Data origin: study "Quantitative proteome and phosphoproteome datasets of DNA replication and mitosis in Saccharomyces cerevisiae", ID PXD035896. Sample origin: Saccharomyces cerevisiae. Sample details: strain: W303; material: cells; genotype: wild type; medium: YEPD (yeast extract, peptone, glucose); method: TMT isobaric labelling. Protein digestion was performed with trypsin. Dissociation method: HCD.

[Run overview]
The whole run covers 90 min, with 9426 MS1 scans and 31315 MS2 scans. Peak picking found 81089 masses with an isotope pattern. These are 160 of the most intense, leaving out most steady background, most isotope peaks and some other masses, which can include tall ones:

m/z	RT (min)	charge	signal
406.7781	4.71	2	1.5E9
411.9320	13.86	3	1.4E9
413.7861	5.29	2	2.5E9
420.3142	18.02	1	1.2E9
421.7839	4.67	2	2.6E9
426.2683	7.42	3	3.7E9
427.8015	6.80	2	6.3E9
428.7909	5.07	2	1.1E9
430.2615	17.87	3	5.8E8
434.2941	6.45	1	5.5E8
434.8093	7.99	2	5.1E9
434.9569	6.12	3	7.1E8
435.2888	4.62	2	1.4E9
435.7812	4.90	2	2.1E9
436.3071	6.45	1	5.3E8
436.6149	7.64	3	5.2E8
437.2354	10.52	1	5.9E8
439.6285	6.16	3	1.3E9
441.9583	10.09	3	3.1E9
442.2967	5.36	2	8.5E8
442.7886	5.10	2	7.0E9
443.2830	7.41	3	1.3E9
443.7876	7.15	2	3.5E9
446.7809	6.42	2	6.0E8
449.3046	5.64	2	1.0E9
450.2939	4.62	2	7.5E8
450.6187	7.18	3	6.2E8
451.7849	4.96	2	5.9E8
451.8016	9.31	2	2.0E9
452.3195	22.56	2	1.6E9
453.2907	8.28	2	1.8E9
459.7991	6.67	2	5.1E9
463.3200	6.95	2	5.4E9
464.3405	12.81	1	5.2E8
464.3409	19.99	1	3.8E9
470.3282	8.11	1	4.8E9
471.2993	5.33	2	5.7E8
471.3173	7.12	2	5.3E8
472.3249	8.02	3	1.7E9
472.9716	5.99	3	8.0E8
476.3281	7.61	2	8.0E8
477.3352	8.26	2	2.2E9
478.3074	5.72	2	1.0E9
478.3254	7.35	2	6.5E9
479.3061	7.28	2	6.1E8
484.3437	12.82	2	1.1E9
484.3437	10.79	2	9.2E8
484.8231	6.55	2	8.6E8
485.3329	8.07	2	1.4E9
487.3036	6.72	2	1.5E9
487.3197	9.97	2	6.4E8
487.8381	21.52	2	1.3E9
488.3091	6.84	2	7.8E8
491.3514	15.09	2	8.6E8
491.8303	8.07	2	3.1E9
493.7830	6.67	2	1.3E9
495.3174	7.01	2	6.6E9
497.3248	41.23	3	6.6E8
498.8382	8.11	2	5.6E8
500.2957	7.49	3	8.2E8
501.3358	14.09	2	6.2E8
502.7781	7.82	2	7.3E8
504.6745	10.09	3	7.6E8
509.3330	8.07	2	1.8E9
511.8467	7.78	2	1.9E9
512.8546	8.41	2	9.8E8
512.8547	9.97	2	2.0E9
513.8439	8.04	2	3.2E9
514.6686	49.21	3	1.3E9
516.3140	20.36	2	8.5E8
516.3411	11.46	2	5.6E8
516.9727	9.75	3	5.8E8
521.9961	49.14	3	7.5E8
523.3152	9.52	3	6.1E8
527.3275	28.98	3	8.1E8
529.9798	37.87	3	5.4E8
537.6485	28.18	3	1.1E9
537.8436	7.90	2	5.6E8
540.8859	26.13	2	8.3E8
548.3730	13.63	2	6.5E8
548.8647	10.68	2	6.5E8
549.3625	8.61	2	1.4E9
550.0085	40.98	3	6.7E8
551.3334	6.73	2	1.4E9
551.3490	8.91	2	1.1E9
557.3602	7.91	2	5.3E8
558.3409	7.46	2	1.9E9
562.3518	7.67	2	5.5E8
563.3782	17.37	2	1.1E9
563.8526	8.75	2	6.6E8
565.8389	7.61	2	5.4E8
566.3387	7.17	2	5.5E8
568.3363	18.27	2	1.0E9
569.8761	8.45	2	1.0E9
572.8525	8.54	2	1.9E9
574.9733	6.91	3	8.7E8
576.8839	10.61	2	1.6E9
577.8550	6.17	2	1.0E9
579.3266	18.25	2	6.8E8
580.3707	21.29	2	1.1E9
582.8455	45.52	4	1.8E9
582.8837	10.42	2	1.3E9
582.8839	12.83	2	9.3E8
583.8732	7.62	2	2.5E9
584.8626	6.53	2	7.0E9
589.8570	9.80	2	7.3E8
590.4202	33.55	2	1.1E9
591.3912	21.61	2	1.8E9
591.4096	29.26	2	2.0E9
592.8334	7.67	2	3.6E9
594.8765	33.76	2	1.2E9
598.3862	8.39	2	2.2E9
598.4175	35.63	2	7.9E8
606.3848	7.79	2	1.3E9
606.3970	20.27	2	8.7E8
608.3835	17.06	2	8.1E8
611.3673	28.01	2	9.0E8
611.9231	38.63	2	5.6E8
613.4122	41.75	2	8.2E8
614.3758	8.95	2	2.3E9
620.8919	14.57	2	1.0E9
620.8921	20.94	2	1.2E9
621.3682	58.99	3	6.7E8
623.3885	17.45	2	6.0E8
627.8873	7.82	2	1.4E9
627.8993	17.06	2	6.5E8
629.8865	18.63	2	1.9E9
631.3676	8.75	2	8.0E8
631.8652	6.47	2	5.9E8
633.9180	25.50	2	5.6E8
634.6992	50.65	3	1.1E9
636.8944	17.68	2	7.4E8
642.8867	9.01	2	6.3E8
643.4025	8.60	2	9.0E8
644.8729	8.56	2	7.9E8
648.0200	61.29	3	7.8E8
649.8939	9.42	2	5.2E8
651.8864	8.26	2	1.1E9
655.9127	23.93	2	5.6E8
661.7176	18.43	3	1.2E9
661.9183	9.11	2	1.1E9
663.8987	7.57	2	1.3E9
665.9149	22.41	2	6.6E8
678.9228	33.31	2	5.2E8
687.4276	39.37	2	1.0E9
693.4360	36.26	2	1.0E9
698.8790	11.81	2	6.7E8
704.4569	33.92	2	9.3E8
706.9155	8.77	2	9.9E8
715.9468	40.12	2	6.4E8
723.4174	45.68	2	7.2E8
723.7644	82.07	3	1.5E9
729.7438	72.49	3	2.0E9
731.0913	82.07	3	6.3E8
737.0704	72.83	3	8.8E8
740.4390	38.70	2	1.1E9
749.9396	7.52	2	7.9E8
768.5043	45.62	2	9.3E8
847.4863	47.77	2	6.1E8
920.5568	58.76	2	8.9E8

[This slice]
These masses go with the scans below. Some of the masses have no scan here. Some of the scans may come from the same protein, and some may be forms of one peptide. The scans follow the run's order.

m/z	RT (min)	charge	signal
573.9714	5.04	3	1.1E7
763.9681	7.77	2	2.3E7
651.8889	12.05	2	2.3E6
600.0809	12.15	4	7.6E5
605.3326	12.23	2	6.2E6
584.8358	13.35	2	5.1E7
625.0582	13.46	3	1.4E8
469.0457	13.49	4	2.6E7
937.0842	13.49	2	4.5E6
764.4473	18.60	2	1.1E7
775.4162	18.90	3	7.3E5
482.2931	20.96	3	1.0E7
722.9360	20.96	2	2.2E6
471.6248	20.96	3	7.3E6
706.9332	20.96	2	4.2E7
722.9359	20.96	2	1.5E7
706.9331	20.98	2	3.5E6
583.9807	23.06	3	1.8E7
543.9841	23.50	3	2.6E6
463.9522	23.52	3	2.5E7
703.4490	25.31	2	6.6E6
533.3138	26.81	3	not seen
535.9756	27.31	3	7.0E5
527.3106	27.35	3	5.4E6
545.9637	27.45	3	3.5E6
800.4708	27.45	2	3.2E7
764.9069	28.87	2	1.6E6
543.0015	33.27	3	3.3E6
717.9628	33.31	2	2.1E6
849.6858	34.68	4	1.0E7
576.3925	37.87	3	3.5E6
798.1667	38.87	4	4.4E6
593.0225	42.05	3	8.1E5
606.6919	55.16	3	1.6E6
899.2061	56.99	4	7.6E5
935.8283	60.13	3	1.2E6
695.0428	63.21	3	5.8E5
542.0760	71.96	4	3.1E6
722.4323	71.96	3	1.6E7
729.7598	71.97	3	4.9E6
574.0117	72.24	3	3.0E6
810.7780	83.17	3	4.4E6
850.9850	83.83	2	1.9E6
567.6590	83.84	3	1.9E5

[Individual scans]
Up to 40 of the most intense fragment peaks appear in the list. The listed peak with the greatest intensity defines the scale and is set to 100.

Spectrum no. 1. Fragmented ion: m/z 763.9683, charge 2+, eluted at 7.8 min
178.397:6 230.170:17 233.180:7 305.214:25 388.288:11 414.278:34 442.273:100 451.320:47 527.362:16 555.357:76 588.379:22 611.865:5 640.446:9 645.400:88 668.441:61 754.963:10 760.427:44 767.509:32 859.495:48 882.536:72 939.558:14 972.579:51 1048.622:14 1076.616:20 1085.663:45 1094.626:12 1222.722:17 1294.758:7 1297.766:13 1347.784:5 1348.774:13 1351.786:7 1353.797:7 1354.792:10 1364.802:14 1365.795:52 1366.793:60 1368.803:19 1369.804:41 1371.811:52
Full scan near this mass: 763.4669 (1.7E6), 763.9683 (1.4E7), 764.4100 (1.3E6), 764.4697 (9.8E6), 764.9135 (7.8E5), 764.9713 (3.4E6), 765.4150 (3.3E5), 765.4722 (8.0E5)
Likeliest peptide: [TMTpro]-HIIVDGHK[TMTpro] (confidence 99%)
Protein: Glyceraldehyde-3-phosphate dehydrogenase 2 (TDH2, P00358)
Assignments: {"442.273": "b1", "645.400": "y3", "555.357": "b2", "882.536": "b5", "668.441": "b3", "972.579": "y6", "859.495": "y5", "451.320": "y1", "1085.663": "y7", "760.427": "y4", "414.278": "a1", "767.509": "b4", "305.214": "tag ion", "588.379": "y2", "1076.616": "b7", "527.362": "a2", "1048.622": "a7", "939.558": "b6", "754.963": "prec-H2O^2", "640.446": "a3"}

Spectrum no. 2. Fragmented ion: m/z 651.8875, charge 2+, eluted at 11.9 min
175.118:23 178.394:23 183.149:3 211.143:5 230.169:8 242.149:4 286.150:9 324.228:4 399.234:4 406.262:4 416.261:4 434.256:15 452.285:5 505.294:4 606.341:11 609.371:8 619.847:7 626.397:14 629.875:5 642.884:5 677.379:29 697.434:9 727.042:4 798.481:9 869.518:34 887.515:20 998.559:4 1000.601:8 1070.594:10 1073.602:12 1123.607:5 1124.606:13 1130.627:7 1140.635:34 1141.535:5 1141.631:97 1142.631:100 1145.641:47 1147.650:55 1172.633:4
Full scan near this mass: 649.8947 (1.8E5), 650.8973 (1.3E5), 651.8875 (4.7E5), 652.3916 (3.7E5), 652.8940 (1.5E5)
Likeliest peptide: [TMTpro]-EATAPLIQR (confidence 99%)
Protein: 26S proteasome regulatory subunit RPN8 (RPN8, Q08723)
Assignments: {"869.518": "y8", "677.379": "b4", "175.118": "y1", "887.515": "b6", "434.256": "b1", "626.397": "y5", "606.341": "b3", "697.434": "y6", "286.150": "y2-NH3", "798.481": "y7", "609.371": "y5-NH3", "1000.601": "b7", "452.285": "int(PLIQ)", "642.884": "prec-H2O^2", "416.261": "y3", "399.234": "y3-NH3", "324.228": "int(PLI)", "505.294": "b2", "406.262": "a1"}

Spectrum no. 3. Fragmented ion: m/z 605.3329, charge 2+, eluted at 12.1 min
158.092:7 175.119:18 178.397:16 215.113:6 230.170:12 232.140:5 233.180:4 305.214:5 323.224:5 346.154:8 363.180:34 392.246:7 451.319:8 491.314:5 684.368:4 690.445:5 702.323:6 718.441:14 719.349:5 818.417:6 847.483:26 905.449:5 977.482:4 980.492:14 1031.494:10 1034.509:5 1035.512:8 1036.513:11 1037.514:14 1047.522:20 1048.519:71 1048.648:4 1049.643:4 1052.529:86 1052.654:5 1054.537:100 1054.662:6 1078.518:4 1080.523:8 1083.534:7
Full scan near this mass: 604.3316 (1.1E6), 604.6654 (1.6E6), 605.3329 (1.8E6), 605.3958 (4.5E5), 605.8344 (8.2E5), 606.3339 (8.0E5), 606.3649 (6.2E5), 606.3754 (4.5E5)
Likeliest peptide: [TMTpro]-SVNIEMGR (confidence 99%)
Protein: Small ribosomal subunit protein bS18m (RSM18, P40033)
Assignments: {"363.180": "y3", "847.483": "b5", "175.119": "y1", "718.441": "b4", "346.154": "y3-NH3", "158.092": "y1-NH3", "392.246": "b1", "215.113": "y2-NH3", "702.323": "y6-NH3", "818.417": "y7", "491.314": "b2", "232.140": "y2", "719.349": "y6", "305.214": "tag ion", "690.445": "a4"}

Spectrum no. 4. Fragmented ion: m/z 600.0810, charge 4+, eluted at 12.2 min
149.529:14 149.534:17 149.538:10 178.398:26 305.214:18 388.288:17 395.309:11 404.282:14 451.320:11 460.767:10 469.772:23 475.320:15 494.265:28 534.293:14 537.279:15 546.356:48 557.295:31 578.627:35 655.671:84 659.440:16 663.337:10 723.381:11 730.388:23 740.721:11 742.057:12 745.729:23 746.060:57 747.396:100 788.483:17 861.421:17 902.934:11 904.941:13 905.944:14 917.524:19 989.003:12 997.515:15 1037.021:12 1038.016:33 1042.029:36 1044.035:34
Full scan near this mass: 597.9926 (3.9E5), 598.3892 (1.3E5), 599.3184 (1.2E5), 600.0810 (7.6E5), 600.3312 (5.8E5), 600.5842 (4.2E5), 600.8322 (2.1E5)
Likeliest peptide: [TMTpro]-VAALEEQREEW[Oxidation]ERK[TMTpro] (confidence 70%)
Protein: Tropomyosin-1 (TPM1, P17536), if the peptide is right
Assignments: {"546.356": "b3", "494.265": "y8^3", "730.388": "b10^2", "469.772": "y4^2", "917.524": "b6", "305.214": "tag ion", "788.483": "b5", "861.421": "y10-NH3^2", "659.440": "b4", "537.279": "y9^3", "997.515": "y13^2", "475.320": "b2", "534.293": "y5^2", "404.282": "b1", "989.003": "y13-NH3^2", "451.320": "y1", "460.767": "y4-H2O^2"}

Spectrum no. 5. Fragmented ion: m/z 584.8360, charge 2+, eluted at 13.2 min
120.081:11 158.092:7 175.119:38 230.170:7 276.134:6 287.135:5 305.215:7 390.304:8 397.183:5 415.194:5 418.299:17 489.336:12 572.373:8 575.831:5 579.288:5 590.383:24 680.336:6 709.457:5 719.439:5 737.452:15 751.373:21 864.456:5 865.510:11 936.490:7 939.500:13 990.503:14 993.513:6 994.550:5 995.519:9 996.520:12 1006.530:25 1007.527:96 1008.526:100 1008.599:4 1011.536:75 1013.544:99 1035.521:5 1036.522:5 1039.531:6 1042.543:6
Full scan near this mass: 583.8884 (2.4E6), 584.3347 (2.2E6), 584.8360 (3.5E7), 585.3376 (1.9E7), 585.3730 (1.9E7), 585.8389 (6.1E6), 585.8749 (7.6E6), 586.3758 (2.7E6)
Likeliest peptide: [TMTpro]-IATFQER (confidence 99%)
Protein: Glyceraldehyde-3-phosphate dehydrogenase 2 (TDH2, P00358)
Assignments: {"175.119": "y1", "590.383": "b3", "751.373": "y6", "418.299": "b1", "737.452": "b4", "489.336": "b2", "120.081": "F immonium", "865.510": "b5", "390.304": "a1", "572.373": "b3-H2O", "305.215": "tag ion", "158.092": "y1-NH3", "680.336": "y5", "719.439": "b4-H2O", "415.194": "y3-NH3", "287.135": "y2-NH3", "575.831": "prec-H2O^2", "579.288": "y4", "709.457": "a4", "994.550": "b6"}

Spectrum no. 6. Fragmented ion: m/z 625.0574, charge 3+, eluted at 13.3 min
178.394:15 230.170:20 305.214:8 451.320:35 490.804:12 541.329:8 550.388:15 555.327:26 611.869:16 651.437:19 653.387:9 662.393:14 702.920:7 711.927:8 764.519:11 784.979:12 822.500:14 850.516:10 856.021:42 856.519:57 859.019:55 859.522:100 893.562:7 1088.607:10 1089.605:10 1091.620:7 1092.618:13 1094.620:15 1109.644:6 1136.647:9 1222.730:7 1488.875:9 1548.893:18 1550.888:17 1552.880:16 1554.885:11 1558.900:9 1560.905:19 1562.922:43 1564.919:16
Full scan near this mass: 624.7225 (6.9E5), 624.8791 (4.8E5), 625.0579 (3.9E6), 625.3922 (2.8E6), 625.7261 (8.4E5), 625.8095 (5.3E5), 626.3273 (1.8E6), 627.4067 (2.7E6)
Likeliest peptide: [TMTpro]-K[TMTpro]NEELTVK[TMTpro] (confidence 99%)
Protein: Tropomyosin-1 (TPM1, P17536)
Assignments: {"451.320": "y1", "555.327": "b4^2", "651.437": "y3", "611.869": "b5^2", "550.388": "y2", "662.393": "b6^2", "1092.618": "b4-NH3", "490.804": "b3^2", "764.519": "y4", "653.387": "b6-H2O^2", "1136.647": "y7", "305.214": "tag ion", "711.927": "b7^2", "893.562": "y5", "702.920": "b7-H2O^2", "1222.730": "b5", "1109.644": "b4"}

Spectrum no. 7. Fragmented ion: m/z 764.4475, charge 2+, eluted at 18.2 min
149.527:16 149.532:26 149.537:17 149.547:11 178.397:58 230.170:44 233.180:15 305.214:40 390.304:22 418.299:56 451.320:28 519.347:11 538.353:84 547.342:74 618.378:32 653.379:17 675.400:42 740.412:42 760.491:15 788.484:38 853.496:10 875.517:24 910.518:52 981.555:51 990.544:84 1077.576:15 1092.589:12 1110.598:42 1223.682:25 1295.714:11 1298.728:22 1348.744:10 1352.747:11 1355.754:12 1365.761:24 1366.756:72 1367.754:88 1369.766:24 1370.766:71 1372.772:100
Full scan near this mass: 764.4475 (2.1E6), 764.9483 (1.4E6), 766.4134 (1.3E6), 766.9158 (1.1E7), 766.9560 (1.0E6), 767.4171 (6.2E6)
Likeliest peptide: [TMTpro]-LEAGLSDSK[TMTpro] (confidence 99%)
Protein: Tropomyosin-1 (TPM1, P17536)
Assignments: {"538.353": "y2", "990.544": "b7", "547.342": "b2", "418.299": "b1", "910.518": "y6", "981.555": "y7", "740.412": "y4", "1110.598": "y8", "675.400": "b4", "305.214": "tag ion", "788.484": "b5", "618.378": "b3", "451.320": "y1", "875.517": "b6", "390.304": "a1", "653.379": "y3", "760.491": "a5", "1077.576": "b8", "1092.589": "y8-H2O", "519.347": "a2", "853.496": "y5"}

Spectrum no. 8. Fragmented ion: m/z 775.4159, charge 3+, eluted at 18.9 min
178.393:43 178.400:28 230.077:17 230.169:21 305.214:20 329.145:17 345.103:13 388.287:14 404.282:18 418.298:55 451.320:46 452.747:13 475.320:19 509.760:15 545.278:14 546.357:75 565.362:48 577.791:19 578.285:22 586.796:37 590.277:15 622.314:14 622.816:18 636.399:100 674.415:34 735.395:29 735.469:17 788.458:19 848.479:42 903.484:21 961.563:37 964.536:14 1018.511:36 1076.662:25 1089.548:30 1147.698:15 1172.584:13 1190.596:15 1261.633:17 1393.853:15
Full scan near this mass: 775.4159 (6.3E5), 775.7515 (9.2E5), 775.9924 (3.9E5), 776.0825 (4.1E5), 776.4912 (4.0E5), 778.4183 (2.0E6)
Likeliest peptide: [TMTpro]-LQQNDDATAVNN[Deamidated]VANK[TMTpro] (confidence 55%); [TMTpro]-LQQNDDATAVN[Deamidated]NVANK[TMTpro] (confidence 35%)
Protein: Uncharacterized protein YER034W (YER034W, P40022)
Assignments (top candidate): {"636.399": "y3", "546.357": "b2", "418.298": "b1", "565.362": "y2", "451.320": "y1", "1018.511": "b6", "674.415": "b3", "1089.548": "b7", "903.484": "b5", "305.214": "tag ion", "788.458": "b4", "329.145": "int(VNN[Deamidated])", "1261.633": "b9", "230.077": "int(ND)", "735.469": "y4", "1190.596": "b8", "964.536": "y6", "1172.584": "b8-H2O", "345.103": "int(NDD)"}

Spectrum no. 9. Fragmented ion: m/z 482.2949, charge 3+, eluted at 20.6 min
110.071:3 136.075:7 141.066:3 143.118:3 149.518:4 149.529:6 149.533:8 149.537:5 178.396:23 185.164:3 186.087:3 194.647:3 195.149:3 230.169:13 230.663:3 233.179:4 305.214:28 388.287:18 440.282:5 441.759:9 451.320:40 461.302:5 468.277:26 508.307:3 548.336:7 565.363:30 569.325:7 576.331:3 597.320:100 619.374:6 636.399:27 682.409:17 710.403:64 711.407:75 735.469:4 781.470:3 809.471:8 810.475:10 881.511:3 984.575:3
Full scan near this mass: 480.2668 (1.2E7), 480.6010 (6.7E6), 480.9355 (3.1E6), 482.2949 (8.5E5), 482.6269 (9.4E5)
Likeliest peptide: [TMTpro]-YELVANK[TMTpro] (confidence 99%)
Protein: Ribosome-associated complex subunit SSZ1 (SSZ1, P38788)
Assignments: {"597.320": "b2", "710.403": "b3", "451.320": "y1", "565.363": "y2", "305.214": "tag ion", "636.399": "y3", "468.277": "b1", "682.409": "a3", "809.471": "b4", "136.075": "Y immonium", "548.336": "y2-NH3", "569.325": "a2", "619.374": "y3-NH3", "440.282": "a1", "735.469": "y4", "186.087": "int(AN)"}

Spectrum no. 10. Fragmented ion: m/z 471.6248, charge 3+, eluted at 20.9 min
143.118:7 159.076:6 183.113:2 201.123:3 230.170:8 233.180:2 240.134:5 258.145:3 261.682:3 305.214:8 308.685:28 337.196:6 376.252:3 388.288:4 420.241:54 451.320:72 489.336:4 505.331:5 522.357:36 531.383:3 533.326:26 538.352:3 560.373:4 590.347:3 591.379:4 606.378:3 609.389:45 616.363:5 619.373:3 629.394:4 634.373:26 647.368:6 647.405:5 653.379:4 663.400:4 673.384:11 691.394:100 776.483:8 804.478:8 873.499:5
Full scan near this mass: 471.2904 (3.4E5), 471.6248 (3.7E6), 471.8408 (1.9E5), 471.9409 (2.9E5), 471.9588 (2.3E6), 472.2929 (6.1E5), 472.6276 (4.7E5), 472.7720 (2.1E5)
Likeliest peptide: [TMTpro]-DITGLSAK[TMTpro] (confidence 99%)
Protein: Small ribosomal subunit protein bS18m (RSM18, P40033)
Assignments: {"691.394": "b4", "451.320": "y1", "420.241": "b1", "609.389": "y3", "522.357": "y2", "533.326": "b2", "634.373": "b3", "673.384": "b4-H2O", "804.478": "b5", "305.214": "tag ion", "776.483": "a5", "159.076": "int(TG)", "240.134": "int(GLS-H2O)", "873.499": "b6-H2O", "505.331": "a2", "616.363": "b3-H2O", "663.400": "a4", "591.379": "y3-H2O", "606.378": "a3", "201.123": "int(LS)", "258.145": "int(GLS)", "261.682": "y2^2", "183.113": "int(LS-H2O)"}

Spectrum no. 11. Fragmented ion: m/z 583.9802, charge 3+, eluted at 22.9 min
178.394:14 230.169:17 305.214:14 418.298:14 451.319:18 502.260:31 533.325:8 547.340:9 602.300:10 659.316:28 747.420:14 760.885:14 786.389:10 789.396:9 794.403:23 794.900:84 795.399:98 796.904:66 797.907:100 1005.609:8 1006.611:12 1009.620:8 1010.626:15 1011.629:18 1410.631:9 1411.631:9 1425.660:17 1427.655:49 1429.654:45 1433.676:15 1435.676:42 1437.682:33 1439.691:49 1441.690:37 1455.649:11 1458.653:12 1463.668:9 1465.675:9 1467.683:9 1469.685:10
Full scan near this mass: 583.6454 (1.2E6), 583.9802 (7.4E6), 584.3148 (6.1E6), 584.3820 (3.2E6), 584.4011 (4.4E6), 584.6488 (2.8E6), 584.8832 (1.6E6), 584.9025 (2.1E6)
Likeliest peptide: not identified

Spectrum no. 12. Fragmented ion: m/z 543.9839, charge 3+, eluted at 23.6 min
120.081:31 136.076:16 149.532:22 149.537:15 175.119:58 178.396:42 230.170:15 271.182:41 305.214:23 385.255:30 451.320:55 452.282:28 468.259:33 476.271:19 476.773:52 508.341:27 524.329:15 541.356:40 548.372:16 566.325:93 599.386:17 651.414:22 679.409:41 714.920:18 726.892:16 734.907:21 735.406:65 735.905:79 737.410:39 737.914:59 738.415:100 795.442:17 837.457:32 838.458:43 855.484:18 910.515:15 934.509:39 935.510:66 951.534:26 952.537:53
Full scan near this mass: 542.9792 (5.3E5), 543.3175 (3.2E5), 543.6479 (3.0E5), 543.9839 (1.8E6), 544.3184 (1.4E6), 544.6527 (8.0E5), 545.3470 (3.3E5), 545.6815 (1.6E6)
Likeliest peptide: [TMTpro]-FNLPPTDRPIR (confidence 99%)
Protein: Choline-phosphate cytidylyltransferase (PCT1, P13259)
Assignments: {"566.325": "b2", "175.119": "y1", "271.182": "y4^2", "679.409": "b3", "541.356": "y4", "934.509": "y8-NH3", "837.457": "y7-NH3", "120.081": "F immonium", "385.255": "y3", "452.282": "b1", "951.534": "y8", "305.214": "tag ion", "651.414": "a3", "476.271": "y8^2", "524.329": "y4-NH3"}

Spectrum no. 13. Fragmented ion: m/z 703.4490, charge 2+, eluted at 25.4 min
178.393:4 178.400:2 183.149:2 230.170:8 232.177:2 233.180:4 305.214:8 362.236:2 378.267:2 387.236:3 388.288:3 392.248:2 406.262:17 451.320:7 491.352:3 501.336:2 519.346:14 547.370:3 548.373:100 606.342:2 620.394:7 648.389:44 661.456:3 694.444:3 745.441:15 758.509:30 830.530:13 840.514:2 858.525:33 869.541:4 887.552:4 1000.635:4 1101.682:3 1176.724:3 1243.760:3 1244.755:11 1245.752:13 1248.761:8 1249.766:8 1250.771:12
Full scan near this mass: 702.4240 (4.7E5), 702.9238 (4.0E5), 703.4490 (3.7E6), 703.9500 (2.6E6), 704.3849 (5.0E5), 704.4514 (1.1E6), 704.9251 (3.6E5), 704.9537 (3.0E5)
Likeliest peptide: [TMTpro]-TLEPIPK[TMTpro] (confidence 99%)
Protein: Ribosome-associated complex subunit SSZ1 (SSZ1, P38788)
Assignments: {"548.373": "y2", "648.389": "b3", "858.525": "b5", "758.509": "y4", "406.262": "b1", "745.441": "b4", "519.346": "b2", "830.530": "a5", "305.214": "tag ion", "451.320": "y1", "620.394": "a3", "869.541": "y5-H2O", "887.552": "y5", "1000.635": "y6", "694.444": "prec-H2O^2", "491.352": "a2", "661.456": "y3", "378.267": "a1", "501.336": "b2-H2O", "840.514": "b5-H2O"}

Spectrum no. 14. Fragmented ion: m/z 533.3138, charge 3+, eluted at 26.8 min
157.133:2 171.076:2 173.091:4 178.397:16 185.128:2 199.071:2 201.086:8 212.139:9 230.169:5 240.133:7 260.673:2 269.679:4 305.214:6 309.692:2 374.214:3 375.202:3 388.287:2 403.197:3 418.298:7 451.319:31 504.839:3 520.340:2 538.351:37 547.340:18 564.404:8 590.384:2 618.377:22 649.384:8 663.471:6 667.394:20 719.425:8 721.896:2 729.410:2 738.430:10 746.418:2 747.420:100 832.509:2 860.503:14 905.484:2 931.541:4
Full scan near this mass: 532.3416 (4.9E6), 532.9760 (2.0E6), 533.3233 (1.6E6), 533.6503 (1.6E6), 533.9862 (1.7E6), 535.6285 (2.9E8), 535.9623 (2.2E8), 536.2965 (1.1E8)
Likeliest peptide: [TMTpro]-LEAELAESK[TMTpro] (confidence 99%)
Protein: Tropomyosin-1 (TPM1, P17536)
Assignments: {"747.420": "b4", "538.351": "y2", "451.319": "y1", "618.377": "b3", "667.394": "y3", "547.340": "b2", "860.503": "b5", "738.430": "y4", "719.425": "a4", "201.086": "int(EA)", "649.384": "y3-H2O", "418.298": "b1", "305.214": "tag ion", "931.541": "b6", "173.091": "int(EA-CO)", "269.679": "y2^2", "185.128": "int(LA)", "832.509": "a5", "520.340": "y2-H2O", "590.384": "a3", "157.133": "int(LA-CO)", "729.410": "b4-H2O", "260.673": "y2-H2O^2"}

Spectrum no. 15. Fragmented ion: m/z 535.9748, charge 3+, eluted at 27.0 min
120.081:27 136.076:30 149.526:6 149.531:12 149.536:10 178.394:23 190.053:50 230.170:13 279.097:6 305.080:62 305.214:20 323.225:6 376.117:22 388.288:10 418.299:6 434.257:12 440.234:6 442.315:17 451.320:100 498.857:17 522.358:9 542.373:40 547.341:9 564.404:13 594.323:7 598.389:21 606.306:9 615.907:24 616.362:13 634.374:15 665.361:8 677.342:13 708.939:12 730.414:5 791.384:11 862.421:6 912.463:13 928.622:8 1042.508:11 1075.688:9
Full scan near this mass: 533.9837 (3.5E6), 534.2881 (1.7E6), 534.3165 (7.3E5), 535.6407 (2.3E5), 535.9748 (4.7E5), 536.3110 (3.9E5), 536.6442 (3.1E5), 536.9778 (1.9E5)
Likeliest peptide: [Acetyl]-M[Oxidation]DAFSLK[TMTpro]K[TMTpro] (confidence 80%)
Protein: Uncharacterized protein YER034W (YER034W, P40022), if the peptide is right
Assignments: {"451.320": "y1", "305.080": "b2", "190.053": "b1", "542.373": "y4^2", "120.081": "F immonium", "615.907": "y5^2", "376.117": "b3", "305.214": "tag ion", "498.857": "y3^2", "442.315": "y2^2", "708.939": "y7^2"}

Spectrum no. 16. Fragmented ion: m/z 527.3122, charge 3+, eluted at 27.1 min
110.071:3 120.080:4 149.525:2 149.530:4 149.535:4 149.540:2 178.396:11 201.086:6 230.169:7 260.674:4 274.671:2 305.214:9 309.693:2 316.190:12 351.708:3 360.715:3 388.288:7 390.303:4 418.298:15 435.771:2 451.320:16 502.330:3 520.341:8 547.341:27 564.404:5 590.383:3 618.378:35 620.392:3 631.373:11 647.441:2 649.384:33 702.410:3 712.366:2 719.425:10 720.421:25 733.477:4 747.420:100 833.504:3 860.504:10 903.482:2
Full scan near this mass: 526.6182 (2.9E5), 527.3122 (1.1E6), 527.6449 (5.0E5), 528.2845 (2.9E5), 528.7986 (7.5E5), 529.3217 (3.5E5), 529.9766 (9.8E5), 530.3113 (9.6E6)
Compared with scan 14, this peptide measures about 18.00 Da lighter. Recurring here: scan 14's b1, b2, b3, b4, b5 and y1. Shifted by that mass, divided by the ion's charge: scan 14's y2 to 520.341, y2^2 to 260.674, y3 to 649.384, y4 to 720.421.
Likeliest peptide: [TMTpro]-LEAELAES[Dehydrated]K[TMTpro] (confidence 90%)
Protein: Tropomyosin-1 (TPM1, P17536)
Assignments: {"747.420": "b4", "618.378": "b3", "649.384": "y3", "547.341": "b2", "720.421": "y4", "451.320": "y1", "418.298": "b1", "316.190": "y3-H2O^2", "631.373": "y3-H2O", "860.504": "b5", "719.425": "a4", "305.214": "tag ion", "520.341": "y2", "201.086": "int(EA)", "390.303": "a1", "260.674": "y2^2", "833.504": "y5", "590.383": "a3", "360.715": "y4^2", "702.410": "y4-H2O", "351.708": "y4-H2O^2", "502.330": "y2-H2O"}

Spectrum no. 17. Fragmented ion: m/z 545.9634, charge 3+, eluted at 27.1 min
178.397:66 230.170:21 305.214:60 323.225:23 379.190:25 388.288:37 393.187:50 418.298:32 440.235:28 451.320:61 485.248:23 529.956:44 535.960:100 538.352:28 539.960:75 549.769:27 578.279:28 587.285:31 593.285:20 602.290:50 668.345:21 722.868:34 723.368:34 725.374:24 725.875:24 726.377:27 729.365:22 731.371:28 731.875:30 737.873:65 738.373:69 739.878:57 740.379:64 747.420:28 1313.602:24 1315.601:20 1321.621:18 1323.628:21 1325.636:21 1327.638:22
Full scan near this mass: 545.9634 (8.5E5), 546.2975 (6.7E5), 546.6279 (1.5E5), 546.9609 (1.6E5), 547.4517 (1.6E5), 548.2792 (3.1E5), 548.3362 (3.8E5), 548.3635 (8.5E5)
Likeliest peptide: [TMTpro]-LEAELAESK[TMTpro] plus a calcium ion in place of two protons (+37.947 Da), site not determined (confidence 40%)
Protein: Tropomyosin-1 (TPM1, P17536), if the peptide is right
Assignments: {"539.960": "prec-H2O^3", "451.320": "y1", "305.214": "tag ion", "418.298": "b1", "538.352": "y2"}

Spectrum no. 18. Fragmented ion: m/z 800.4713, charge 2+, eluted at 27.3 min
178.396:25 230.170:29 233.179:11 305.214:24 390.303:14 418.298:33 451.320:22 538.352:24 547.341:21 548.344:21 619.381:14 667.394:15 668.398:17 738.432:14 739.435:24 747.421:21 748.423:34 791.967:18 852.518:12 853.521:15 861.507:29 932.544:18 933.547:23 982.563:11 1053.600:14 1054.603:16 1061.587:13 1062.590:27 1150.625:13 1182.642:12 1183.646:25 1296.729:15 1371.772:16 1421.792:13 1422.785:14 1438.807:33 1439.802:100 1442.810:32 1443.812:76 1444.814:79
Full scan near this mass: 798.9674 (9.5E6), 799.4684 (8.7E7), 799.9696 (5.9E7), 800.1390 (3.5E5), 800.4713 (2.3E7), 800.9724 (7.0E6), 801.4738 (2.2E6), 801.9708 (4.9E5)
Likeliest peptide: [TMTpro]-LEAELAESK[TMTpro] via the M+2 peak (confidence 99%)
Protein: Tropomyosin-1 (TPM1, P17536)
Assignments: {"748.423": "b4 iso1", "418.298": "b1", "305.214": "tag ion", "538.352": "y2", "739.435": "y4 iso1", "451.320": "y1", "747.421": "b4", "548.344": "b2 iso1", "547.341": "b2", "668.398": "y3 iso1", "667.394": "y3", "738.432": "y4", "390.303": "a1"}

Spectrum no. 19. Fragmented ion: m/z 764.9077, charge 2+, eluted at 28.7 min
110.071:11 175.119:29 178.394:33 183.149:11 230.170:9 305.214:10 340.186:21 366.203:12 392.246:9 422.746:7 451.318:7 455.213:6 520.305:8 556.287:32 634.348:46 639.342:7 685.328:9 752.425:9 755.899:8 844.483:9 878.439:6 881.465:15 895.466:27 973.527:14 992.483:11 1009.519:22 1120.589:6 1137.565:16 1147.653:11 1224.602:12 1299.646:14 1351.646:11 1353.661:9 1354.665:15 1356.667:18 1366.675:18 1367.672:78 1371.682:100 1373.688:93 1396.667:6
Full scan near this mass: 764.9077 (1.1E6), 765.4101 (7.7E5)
Likeliest peptide: [TMTpro]-SGANPLEFYAR (confidence 99%)
Protein: Small ribosomal subunit protein bS18m (RSM18, P40033)
Assignments: {"634.348": "b4", "556.287": "y4", "175.119": "y1", "895.466": "y7", "1009.519": "y8", "340.186": "int(PLE)", "1137.565": "y10", "973.527": "b7", "992.483": "y8-NH3", "305.214": "tag ion", "685.328": "y5", "844.483": "b6", "392.246": "b1", "520.305": "b3", "755.899": "prec-H2O^2", "878.439": "y7-NH3", "1120.589": "b8"}

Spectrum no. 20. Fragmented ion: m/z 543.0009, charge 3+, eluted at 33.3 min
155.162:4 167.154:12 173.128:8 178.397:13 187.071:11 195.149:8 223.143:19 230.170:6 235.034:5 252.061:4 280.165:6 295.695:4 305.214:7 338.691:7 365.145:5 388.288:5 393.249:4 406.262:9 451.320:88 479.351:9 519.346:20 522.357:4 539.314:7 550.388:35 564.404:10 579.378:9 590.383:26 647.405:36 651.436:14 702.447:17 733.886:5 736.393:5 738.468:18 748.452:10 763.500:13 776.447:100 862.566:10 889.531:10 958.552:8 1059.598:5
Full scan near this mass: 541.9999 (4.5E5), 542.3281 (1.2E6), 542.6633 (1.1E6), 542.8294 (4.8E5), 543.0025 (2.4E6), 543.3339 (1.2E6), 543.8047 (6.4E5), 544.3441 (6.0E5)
Likeliest peptide: [TMTpro]-TLAGELSTVK[TMTpro] (confidence 99%)
Protein: Cell division control protein 73 (CDC73, Q06697)
Assignments: {"776.447": "b5", "451.320": "y1", "647.405": "b4", "550.388": "y2", "590.383": "b3", "519.346": "b2", "738.468": "y4", "651.436": "y3", "187.071": "int(GE)", "748.452": "a5", "889.531": "b6", "406.262": "b1", "958.552": "b7-H2O", "305.214": "tag ion", "1059.598": "b8-H2O"}

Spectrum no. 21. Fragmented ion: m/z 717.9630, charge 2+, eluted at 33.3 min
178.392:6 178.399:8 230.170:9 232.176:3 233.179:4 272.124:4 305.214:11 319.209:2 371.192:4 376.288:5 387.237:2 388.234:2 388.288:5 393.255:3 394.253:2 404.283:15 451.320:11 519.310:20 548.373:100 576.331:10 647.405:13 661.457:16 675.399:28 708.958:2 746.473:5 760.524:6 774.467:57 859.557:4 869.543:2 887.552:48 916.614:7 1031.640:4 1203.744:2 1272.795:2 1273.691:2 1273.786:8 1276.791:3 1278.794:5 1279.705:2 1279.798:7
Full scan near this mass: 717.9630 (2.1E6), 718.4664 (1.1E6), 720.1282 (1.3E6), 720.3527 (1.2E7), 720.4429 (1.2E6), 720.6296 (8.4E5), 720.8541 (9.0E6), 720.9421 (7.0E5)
Likeliest peptide: [TMTpro]-VDGVVIPK[TMTpro] (confidence 99%)
Protein: Oxysterol-binding protein homolog 6 (OSH6, Q02201)
Assignments: {"548.373": "y2", "774.467": "b5", "887.552": "b6", "675.399": "b4", "519.310": "b2", "661.457": "y3", "404.283": "b1", "647.405": "a4", "451.320": "y1", "305.214": "tag ion", "576.331": "b3", "916.614": "y6", "760.524": "y4", "746.473": "a5", "376.288": "a1", "1031.640": "y7", "272.124": "int(DGV)", "371.192": "int(DGVV)", "859.557": "a6", "708.958": "prec-H2O^2", "869.543": "b6-H2O"}

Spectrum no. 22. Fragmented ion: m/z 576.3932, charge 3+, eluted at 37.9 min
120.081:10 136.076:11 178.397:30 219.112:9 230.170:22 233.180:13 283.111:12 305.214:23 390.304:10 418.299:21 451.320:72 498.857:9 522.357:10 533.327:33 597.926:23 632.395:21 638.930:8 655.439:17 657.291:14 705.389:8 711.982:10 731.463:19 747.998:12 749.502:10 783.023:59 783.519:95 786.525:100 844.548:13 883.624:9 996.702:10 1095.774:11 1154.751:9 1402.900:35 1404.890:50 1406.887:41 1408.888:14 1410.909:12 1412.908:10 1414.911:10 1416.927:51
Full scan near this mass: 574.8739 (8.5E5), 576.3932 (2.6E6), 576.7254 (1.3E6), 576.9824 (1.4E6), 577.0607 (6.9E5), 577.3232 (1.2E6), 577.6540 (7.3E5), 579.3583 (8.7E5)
Likeliest peptide: [TMTpro]-IDVVLK[TMTpro]K[TMTpro] (confidence 99%)
Protein: UPF0045 protein ECM15 (ECM15, P35195)
Assignments: {"451.320": "y1", "533.327": "b2", "597.926": "y5^2", "305.214": "tag ion", "418.299": "b1", "632.395": "b3", "731.463": "b4", "655.439": "y6^2", "844.548": "b5", "1095.774": "y4", "996.702": "y3", "390.304": "a1", "498.857": "y3^2", "883.624": "y2", "638.930": "b6^2"}

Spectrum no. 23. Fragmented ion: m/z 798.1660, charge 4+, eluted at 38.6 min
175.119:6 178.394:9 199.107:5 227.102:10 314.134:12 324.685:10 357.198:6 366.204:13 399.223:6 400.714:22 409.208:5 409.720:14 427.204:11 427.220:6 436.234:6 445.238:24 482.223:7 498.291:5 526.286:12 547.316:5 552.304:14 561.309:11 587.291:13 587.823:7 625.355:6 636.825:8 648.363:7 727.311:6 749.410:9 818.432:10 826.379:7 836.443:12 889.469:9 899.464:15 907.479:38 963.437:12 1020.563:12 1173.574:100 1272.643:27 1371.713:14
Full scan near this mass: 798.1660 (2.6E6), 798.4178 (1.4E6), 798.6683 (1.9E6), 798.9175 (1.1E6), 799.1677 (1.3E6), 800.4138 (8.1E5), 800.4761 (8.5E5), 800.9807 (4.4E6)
Likeliest peptide: [TMTpro]-QNTTSAITAAEPESLVVPIHVQGDHDR (confidence 99%)
Protein: Uncharacterized protein YER034W (YER034W, P40022)
Assignments: {"1173.574": "y10", "907.479": "b6", "1272.643": "y11", "899.464": "y16^2", "1371.713": "y12", "587.291": "y10^2", "1020.563": "b7", "836.443": "b5", "526.286": "int(PESLV)", "314.134": "int(PES)", "963.437": "y8", "427.204": "y3", "227.102": "int(EP)", "818.432": "b5-H2O", "749.410": "b4", "889.469": "b6-H2O", "636.825": "y11^2", "648.363": "b3", "482.223": "y8^2", "826.379": "y7", "427.220": "int(PESL)", "175.119": "y1", "625.355": "int(PESLVV)", "727.311": "y6", "199.107": "int(EP-CO)", "547.316": "b2"}

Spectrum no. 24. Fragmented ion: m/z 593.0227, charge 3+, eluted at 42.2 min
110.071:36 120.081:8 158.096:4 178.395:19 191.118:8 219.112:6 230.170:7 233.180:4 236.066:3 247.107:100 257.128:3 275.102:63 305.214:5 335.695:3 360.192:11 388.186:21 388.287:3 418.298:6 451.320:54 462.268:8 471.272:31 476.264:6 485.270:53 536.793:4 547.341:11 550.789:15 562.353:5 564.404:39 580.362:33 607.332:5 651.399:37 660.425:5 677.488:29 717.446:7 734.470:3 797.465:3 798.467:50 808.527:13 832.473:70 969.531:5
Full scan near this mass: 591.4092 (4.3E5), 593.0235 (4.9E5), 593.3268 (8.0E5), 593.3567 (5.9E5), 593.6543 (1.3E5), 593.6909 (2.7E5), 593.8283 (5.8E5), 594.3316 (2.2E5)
Likeliest peptide: [TMTpro]-IELGDHMIIK[TMTpro] (confidence 99%)
Protein: Oxysterol-binding protein homolog 6 (OSH6, Q02201)
Assignments: {"832.473": "b5", "451.320": "y1", "485.270": "b6^2", "564.404": "y2", "110.071": "H immonium", "677.488": "y3", "550.789": "b7^2", "808.527": "y4", "547.341": "b2", "717.446": "b4", "418.298": "b1", "476.264": "b6-H2O^2", "607.332": "b8^2", "969.531": "b6", "305.214": "tag ion", "660.425": "b3"}

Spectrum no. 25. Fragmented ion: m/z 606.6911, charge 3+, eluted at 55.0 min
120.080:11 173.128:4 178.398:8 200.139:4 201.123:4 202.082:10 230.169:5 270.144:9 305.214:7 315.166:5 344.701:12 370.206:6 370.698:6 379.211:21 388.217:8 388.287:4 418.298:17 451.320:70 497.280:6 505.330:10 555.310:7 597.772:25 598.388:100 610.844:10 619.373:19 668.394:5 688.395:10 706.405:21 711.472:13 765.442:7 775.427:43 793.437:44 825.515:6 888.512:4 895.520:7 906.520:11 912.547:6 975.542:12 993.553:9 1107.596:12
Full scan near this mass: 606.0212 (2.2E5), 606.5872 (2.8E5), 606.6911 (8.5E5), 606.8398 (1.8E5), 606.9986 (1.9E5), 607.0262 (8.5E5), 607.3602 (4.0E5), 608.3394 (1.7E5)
Likeliest peptide: [TMTpro]-LSNSSLSNLFK[TMTpro] (confidence 99%)
Protein: Choline-phosphate cytidylyltransferase (PCT1, P13259)
Assignments: {"598.388": "y2", "451.320": "y1", "793.437": "b5", "775.427": "b5-H2O", "706.405": "b4", "619.373": "b3", "418.298": "b1", "711.472": "y3", "975.542": "b7-H2O", "1107.596": "b8", "120.080": "F immonium", "906.520": "b6", "202.082": "int(SN)", "505.330": "b2", "688.395": "b4-H2O", "993.553": "b7", "305.214": "tag ion", "895.520": "y5-NH3", "765.442": "a5", "912.547": "y5", "825.515": "y4", "315.166": "int(LSN)", "173.128": "int(SL-CO)", "201.123": "int(SL)", "888.512": "b6-H2O"}

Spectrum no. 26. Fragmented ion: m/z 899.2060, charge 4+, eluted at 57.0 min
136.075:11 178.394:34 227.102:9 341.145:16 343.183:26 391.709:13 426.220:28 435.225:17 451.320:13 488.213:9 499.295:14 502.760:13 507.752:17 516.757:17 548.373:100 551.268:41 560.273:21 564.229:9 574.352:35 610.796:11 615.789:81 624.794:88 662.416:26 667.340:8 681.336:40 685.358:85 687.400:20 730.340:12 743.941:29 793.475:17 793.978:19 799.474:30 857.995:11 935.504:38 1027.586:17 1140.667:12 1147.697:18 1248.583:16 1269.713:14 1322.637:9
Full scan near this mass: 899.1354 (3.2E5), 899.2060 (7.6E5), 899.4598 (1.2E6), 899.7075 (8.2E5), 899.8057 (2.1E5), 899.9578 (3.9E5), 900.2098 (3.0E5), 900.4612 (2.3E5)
Likeliest peptide: [TMTpro]-GHGEPSYSEIYAEPENFLEIEVHNPK[TMTpro] (confidence 99%)
Protein: Sorting nexin-3 (SNX3, Q08826)
Assignments: {"548.373": "y2", "624.794": "b9^2", "685.358": "b4", "615.789": "b9-H2O^2", "551.268": "b8-H2O^2", "681.336": "b10^2", "935.504": "y13^2", "799.474": "y4", "426.220": "b6-H2O^2", "662.416": "y3", "343.183": "b4^2", "560.273": "b8^2", "1027.586": "y6", "516.757": "b7^2", "507.752": "b7-H2O^2", "435.225": "b6^2", "1248.583": "b9", "341.145": "int(PEN)", "1269.713": "y8", "499.295": "b2", "391.709": "b5^2", "451.320": "y1", "1140.667": "y7", "730.340": "int(PENFLE)", "136.075": "Y immonium", "488.213": "int(PENF)", "227.102": "int(EP)", "564.229": "int(PSYSE)"}

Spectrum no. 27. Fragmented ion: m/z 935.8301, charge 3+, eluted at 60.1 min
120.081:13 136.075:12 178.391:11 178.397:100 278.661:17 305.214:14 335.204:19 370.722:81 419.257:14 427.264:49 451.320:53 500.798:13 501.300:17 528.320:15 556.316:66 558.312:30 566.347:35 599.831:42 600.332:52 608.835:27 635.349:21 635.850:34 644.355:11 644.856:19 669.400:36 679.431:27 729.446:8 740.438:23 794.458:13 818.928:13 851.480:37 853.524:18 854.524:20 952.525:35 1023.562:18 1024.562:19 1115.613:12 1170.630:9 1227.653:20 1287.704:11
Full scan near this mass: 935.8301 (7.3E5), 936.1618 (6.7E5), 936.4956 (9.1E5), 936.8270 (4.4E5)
Likeliest peptide: [TMTpro]-NHIALFDTAYQGFATGDLDK[TMTpro] (confidence 99%)
Protein: Aspartate aminotransferase (AAT2, A7A0T3)
Assignments: {"370.722": "b4^2", "556.316": "b2", "451.320": "y1", "600.332": "b8-H2O^2 iso1", "427.264": "b5^2", "599.831": "b8-H2O^2", "851.480": "y5", "669.400": "b3", "566.347": "y2", "952.525": "y6", "558.312": "b7^2", "608.835": "b8^2", "679.431": "y3", "740.438": "b4", "635.349": "b9-H2O^2", "1227.653": "y9", "335.204": "b3^2", "1024.562": "y7 iso1", "1023.562": "y7", "853.524": "b5", "278.661": "b2^2", "528.320": "a2", "305.214": "tag ion", "419.257": "b1", "500.798": "b6^2", "794.458": "y4", "120.081": "F immonium", "136.075": "Y immonium", "1115.613": "b7", "1287.704": "b9", "644.355": "b9^2", "1170.630": "y8"}

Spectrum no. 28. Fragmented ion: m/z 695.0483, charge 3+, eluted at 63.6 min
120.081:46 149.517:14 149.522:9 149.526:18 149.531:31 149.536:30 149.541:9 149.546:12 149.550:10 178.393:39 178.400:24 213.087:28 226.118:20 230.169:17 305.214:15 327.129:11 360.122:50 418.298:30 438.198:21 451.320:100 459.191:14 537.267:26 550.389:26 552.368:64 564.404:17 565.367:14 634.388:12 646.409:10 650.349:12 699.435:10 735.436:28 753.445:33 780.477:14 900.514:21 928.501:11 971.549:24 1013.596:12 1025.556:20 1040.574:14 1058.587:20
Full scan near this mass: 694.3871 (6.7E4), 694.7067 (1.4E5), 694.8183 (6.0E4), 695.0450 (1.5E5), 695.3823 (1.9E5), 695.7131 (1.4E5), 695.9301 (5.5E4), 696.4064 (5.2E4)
Likeliest peptide: [TMTpro]-IFSTFASPDNFTK[TMTpro] (confidence 99%)
Protein: U3 small nucleolar RNA-associated protein 20 (UTP20, P35194)
Assignments: {"451.320": "y1", "552.368": "y2", "120.081": "F immonium", "753.445": "b4", "418.298": "b1", "735.436": "b4-H2O", "213.087": "int(PD)", "971.549": "b6", "900.514": "b5", "1025.556": "y6", "1058.587": "b7", "305.214": "tag ion", "565.367": "b2", "1040.574": "b7-H2O", "634.388": "b3-H2O", "327.129": "int(PDN)", "928.501": "y5", "699.435": "y3"}

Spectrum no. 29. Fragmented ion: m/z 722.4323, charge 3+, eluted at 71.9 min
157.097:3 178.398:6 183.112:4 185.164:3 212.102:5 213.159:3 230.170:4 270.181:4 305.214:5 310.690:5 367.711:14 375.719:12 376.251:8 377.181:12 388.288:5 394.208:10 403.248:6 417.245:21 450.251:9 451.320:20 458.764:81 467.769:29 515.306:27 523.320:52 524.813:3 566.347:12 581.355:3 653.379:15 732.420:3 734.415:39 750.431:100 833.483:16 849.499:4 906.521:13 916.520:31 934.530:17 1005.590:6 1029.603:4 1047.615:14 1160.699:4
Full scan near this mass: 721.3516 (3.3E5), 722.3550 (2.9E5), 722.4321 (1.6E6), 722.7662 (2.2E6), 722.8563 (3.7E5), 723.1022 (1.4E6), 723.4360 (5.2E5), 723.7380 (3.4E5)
Likeliest peptide: [TMTpro]-AFPNVTLIVGVPSDK[TMTpro] (confidence 99%)
Protein: Choline-phosphate cytidylyltransferase (PCT1, P13259)
Assignments: {"750.431": "y4", "523.320": "b2", "734.415": "b4", "916.520": "b6-H2O", "451.320": "y1", "934.530": "b6", "833.483": "b5", "653.379": "y3", "1047.615": "b7", "906.521": "y6", "375.719": "y4^2", "566.347": "y2", "376.251": "b1", "1005.590": "y7", "212.102": "int(PN)", "305.214": "tag ion", "1029.603": "b7-H2O", "849.499": "y5", "1160.699": "b8", "270.181": "int(IVG)", "732.420": "y4-H2O", "213.159": "int(IV)", "157.097": "int(VG)", "185.164": "int(IV-CO)"}

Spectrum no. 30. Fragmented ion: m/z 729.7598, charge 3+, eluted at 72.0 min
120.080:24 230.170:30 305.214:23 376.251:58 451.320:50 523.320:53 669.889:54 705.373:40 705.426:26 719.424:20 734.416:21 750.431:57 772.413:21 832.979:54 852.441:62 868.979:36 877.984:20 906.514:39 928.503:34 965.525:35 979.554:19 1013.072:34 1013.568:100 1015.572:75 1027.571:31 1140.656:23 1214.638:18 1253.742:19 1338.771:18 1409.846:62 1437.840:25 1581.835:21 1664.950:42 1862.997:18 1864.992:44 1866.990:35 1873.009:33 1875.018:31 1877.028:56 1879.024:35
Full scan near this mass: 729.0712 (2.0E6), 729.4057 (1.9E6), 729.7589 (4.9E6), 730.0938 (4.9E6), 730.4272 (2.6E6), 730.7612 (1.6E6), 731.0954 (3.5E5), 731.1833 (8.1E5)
Likeliest peptide: no confident match

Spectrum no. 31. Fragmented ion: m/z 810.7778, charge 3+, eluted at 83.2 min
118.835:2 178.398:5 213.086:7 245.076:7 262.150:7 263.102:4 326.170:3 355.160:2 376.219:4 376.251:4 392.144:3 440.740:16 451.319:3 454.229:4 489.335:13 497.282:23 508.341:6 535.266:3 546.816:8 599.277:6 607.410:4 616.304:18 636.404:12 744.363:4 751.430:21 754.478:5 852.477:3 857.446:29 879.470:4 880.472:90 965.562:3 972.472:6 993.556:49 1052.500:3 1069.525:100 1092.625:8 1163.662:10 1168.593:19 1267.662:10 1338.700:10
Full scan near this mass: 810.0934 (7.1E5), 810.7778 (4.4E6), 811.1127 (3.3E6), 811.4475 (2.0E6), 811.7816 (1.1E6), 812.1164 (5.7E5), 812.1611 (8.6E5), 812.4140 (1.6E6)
Likeliest peptide: [TMTpro]-AIFDELVAVVPDLQPQESR (confidence 99%)
Protein: Protein INO4 (INO4, P13902)
Assignments: {"1069.525": "y9", "880.472": "b5", "993.556": "b6", "857.446": "y7", "751.430": "b4", "1168.593": "y10", "616.304": "y5", "489.335": "b2", "636.404": "b3", "1267.662": "y11", "1163.662": "b8", "1338.700": "y12", "1092.625": "b7", "213.086": "int(PD)", "262.150": "y2", "245.076": "int(DE)", "599.277": "y5-NH3", "972.472": "y8", "376.251": "b1", "744.363": "y6", "454.229": "int(PDLQ)", "263.102": "int(FD)", "392.144": "int(FDE)", "1052.500": "y9-NH3", "326.170": "int(PDL)", "852.477": "a5", "535.266": "y9^2", "965.562": "a6", "355.160": "int(PQE)"}

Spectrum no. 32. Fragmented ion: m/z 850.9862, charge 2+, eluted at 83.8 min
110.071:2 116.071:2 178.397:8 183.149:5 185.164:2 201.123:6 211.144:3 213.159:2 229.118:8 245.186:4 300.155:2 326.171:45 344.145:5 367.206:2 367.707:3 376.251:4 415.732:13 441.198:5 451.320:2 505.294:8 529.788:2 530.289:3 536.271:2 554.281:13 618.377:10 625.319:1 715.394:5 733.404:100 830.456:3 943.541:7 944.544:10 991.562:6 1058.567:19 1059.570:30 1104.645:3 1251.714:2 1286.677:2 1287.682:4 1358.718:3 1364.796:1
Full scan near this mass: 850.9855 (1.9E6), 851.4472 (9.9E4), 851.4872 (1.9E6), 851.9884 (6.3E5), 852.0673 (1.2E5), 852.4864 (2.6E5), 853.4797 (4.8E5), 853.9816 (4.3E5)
Likeliest peptide: [TMTpro]-AELDPLDIDAVLL (confidence 99%)
Protein: Ribosome-associated complex subunit SSZ1 (SSZ1, P38788)
Assignments: {"733.404": "b4", "326.171": "int(LDP)", "1058.567": "b7", "554.281": "int(PLDID)", "618.377": "b3", "229.118": "int(LD)", "505.294": "b2", "943.541": "b6", "201.123": "int(LD-CO)", "344.145": "int(DID)", "441.198": "int(DPLD)", "183.149": "int(PL-CO)", "715.394": "b4-H2O", "376.251": "b1", "245.186": "y2", "830.456": "b5", "211.144": "int(PL)", "185.164": "int(VL-CO)", "213.159": "int(VL)", "300.155": "int(IDA)", "1286.677": "b9", "625.319": "int(PLDIDA)"}

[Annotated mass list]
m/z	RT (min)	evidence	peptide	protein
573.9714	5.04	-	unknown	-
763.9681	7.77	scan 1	[TMTpro]-HIIVDGHK[TMTpro]	TDH2
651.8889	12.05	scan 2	[TMTpro]-EATAPLIQR	RPN8
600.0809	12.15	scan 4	[TMTpro]-VAALEEQREEW[Oxidation]ERK[TMTpro] (uncertain)	TPM1, if the peptide is right
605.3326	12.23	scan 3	[TMTpro]-SVNIEMGR	RSM18
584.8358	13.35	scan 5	[TMTpro]-IATFQER	TDH2
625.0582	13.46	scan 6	[TMTpro]-K[TMTpro]NEELTVK[TMTpro]	TPM1
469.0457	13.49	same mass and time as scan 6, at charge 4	[TMTpro]-K[TMTpro]NEELTVK[TMTpro]	TPM1
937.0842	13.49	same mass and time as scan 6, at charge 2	[TMTpro]-K[TMTpro]NEELTVK[TMTpro]	TPM1
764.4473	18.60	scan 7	[TMTpro]-LEAGLSDSK[TMTpro]	TPM1
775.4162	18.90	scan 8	[TMTpro]-LQQNDDATAVNN[Deamidated]VANK[TMTpro] (uncertain)	YER034W
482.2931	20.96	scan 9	[TMTpro]-YELVANK[TMTpro]	SSZ1
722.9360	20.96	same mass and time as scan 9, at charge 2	[TMTpro]-YELVANK[TMTpro]	SSZ1
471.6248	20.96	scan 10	[TMTpro]-DITGLSAK[TMTpro]	RSM18
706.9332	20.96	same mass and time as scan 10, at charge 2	[TMTpro]-DITGLSAK[TMTpro]	RSM18
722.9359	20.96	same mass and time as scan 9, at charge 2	[TMTpro]-YELVANK[TMTpro]	SSZ1
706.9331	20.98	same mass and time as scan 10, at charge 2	[TMTpro]-DITGLSAK[TMTpro]	RSM18
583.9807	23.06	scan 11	unknown	-
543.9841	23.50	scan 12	[TMTpro]-FNLPPTDRPIR	PCT1
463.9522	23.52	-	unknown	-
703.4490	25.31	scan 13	[TMTpro]-TLEPIPK[TMTpro]	SSZ1
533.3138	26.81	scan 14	[TMTpro]-LEAELAESK[TMTpro]	TPM1
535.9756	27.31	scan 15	[Acetyl]-M[Oxidation]DAFSLK[TMTpro]K[TMTpro] (uncertain)	YER034W, if the peptide is right
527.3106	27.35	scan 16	[TMTpro]-LEAELAES[Dehydrated]K[TMTpro]	TPM1
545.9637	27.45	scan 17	[TMTpro]-LEAELAESK[TMTpro] + a calcium ion in place of two protons (+37.947 Da) (site open) (only a guess)	TPM1, if the peptide is right
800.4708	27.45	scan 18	[TMTpro]-LEAELAESK[TMTpro] via the M+2 peak	TPM1
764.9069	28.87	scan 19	[TMTpro]-SGANPLEFYAR	RSM18
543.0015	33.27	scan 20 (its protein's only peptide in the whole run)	[TMTpro]-TLAGELSTVK[TMTpro]	CDC73 (rests on one peptide)
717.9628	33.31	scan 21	[TMTpro]-VDGVVIPK[TMTpro]	OSH6
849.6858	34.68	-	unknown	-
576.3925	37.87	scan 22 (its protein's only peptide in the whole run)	[TMTpro]-IDVVLK[TMTpro]K[TMTpro]	ECM15 (rests on one peptide)
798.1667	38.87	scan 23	[TMTpro]-QNTTSAITAAEPESLVVPIHVQGDHDR	YER034W
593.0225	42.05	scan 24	[TMTpro]-IELGDHMIIK[TMTpro]	OSH6
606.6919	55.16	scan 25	[TMTpro]-LSNSSLSNLFK[TMTpro]	PCT1
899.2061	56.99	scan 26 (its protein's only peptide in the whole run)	[TMTpro]-GHGEPSYSEIYAEPENFLEIEVHNPK[TMTpro]	SNX3 (rests on one peptide)
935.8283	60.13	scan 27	[TMTpro]-NHIALFDTAYQGFATGDLDK[TMTpro]	AAT2
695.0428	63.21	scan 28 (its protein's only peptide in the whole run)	[TMTpro]-IFSTFASPDNFTK[TMTpro]	UTP20 (rests on one peptide)
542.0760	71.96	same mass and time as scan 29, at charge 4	[TMTpro]-AFPNVTLIVGVPSDK[TMTpro]	PCT1
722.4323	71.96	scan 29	[TMTpro]-AFPNVTLIVGVPSDK[TMTpro]	PCT1
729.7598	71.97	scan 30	unknown	-
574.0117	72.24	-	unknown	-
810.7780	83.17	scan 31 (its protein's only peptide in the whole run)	[TMTpro]-AIFDELVAVVPDLQPQESR	INO4 (rests on one peptide)
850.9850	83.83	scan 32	[TMTpro]-AELDPLDIDAVLL	SSZ1
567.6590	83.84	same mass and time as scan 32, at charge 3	[TMTpro]-AELDPLDIDAVLL	SSZ1

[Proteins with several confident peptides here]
- Scans 1 and 5: 2 peptides of Glyceraldehyde-3-phosphate dehydrogenase 2 (TDH2, P00358). These scans cover residues 64-78 of its 332 residues.
- Scans 3, 10 and 19: 3 peptides of Small ribosomal subunit protein bS18m (RSM18, P40033). These scans cover residues 27-34, 85-95 and 113-120 of its 138 residues.
- Scans 6, 7, 14, 16 and 18: 3 peptides of Tropomyosin-1 (TPM1, P17536). These scans cover residues 60-68, 98-106 and 174-181 of its 199 residues. Scans 4 and 17 may belong here too.
- Scans 8 and 23: 2 peptides of Uncharacterized protein YER034W (YER034W, P40022). These scans cover residues 94-109 and 132-158 of its 185 residues. Scan 15 may belong here too.
- Scans 9, 13 and 32: 3 peptides of Ribosome-associated complex subunit SSZ1 (SSZ1, P38788). These scans cover residues 301-307, 323-335 and 461-467 of its 538 residues.
- Scans 12, 25 and 29: 3 peptides of Choline-phosphate cytidylyltransferase (PCT1, P13259). These scans cover residues 15-25, 95-105 and 129-143 of its 424 residues.
- Scans 21 and 24: 2 peptides of Oxysterol-binding protein homolog 6 (OSH6, Q02201). These scans cover residues 175-182 and 234-243 of its 448 residues.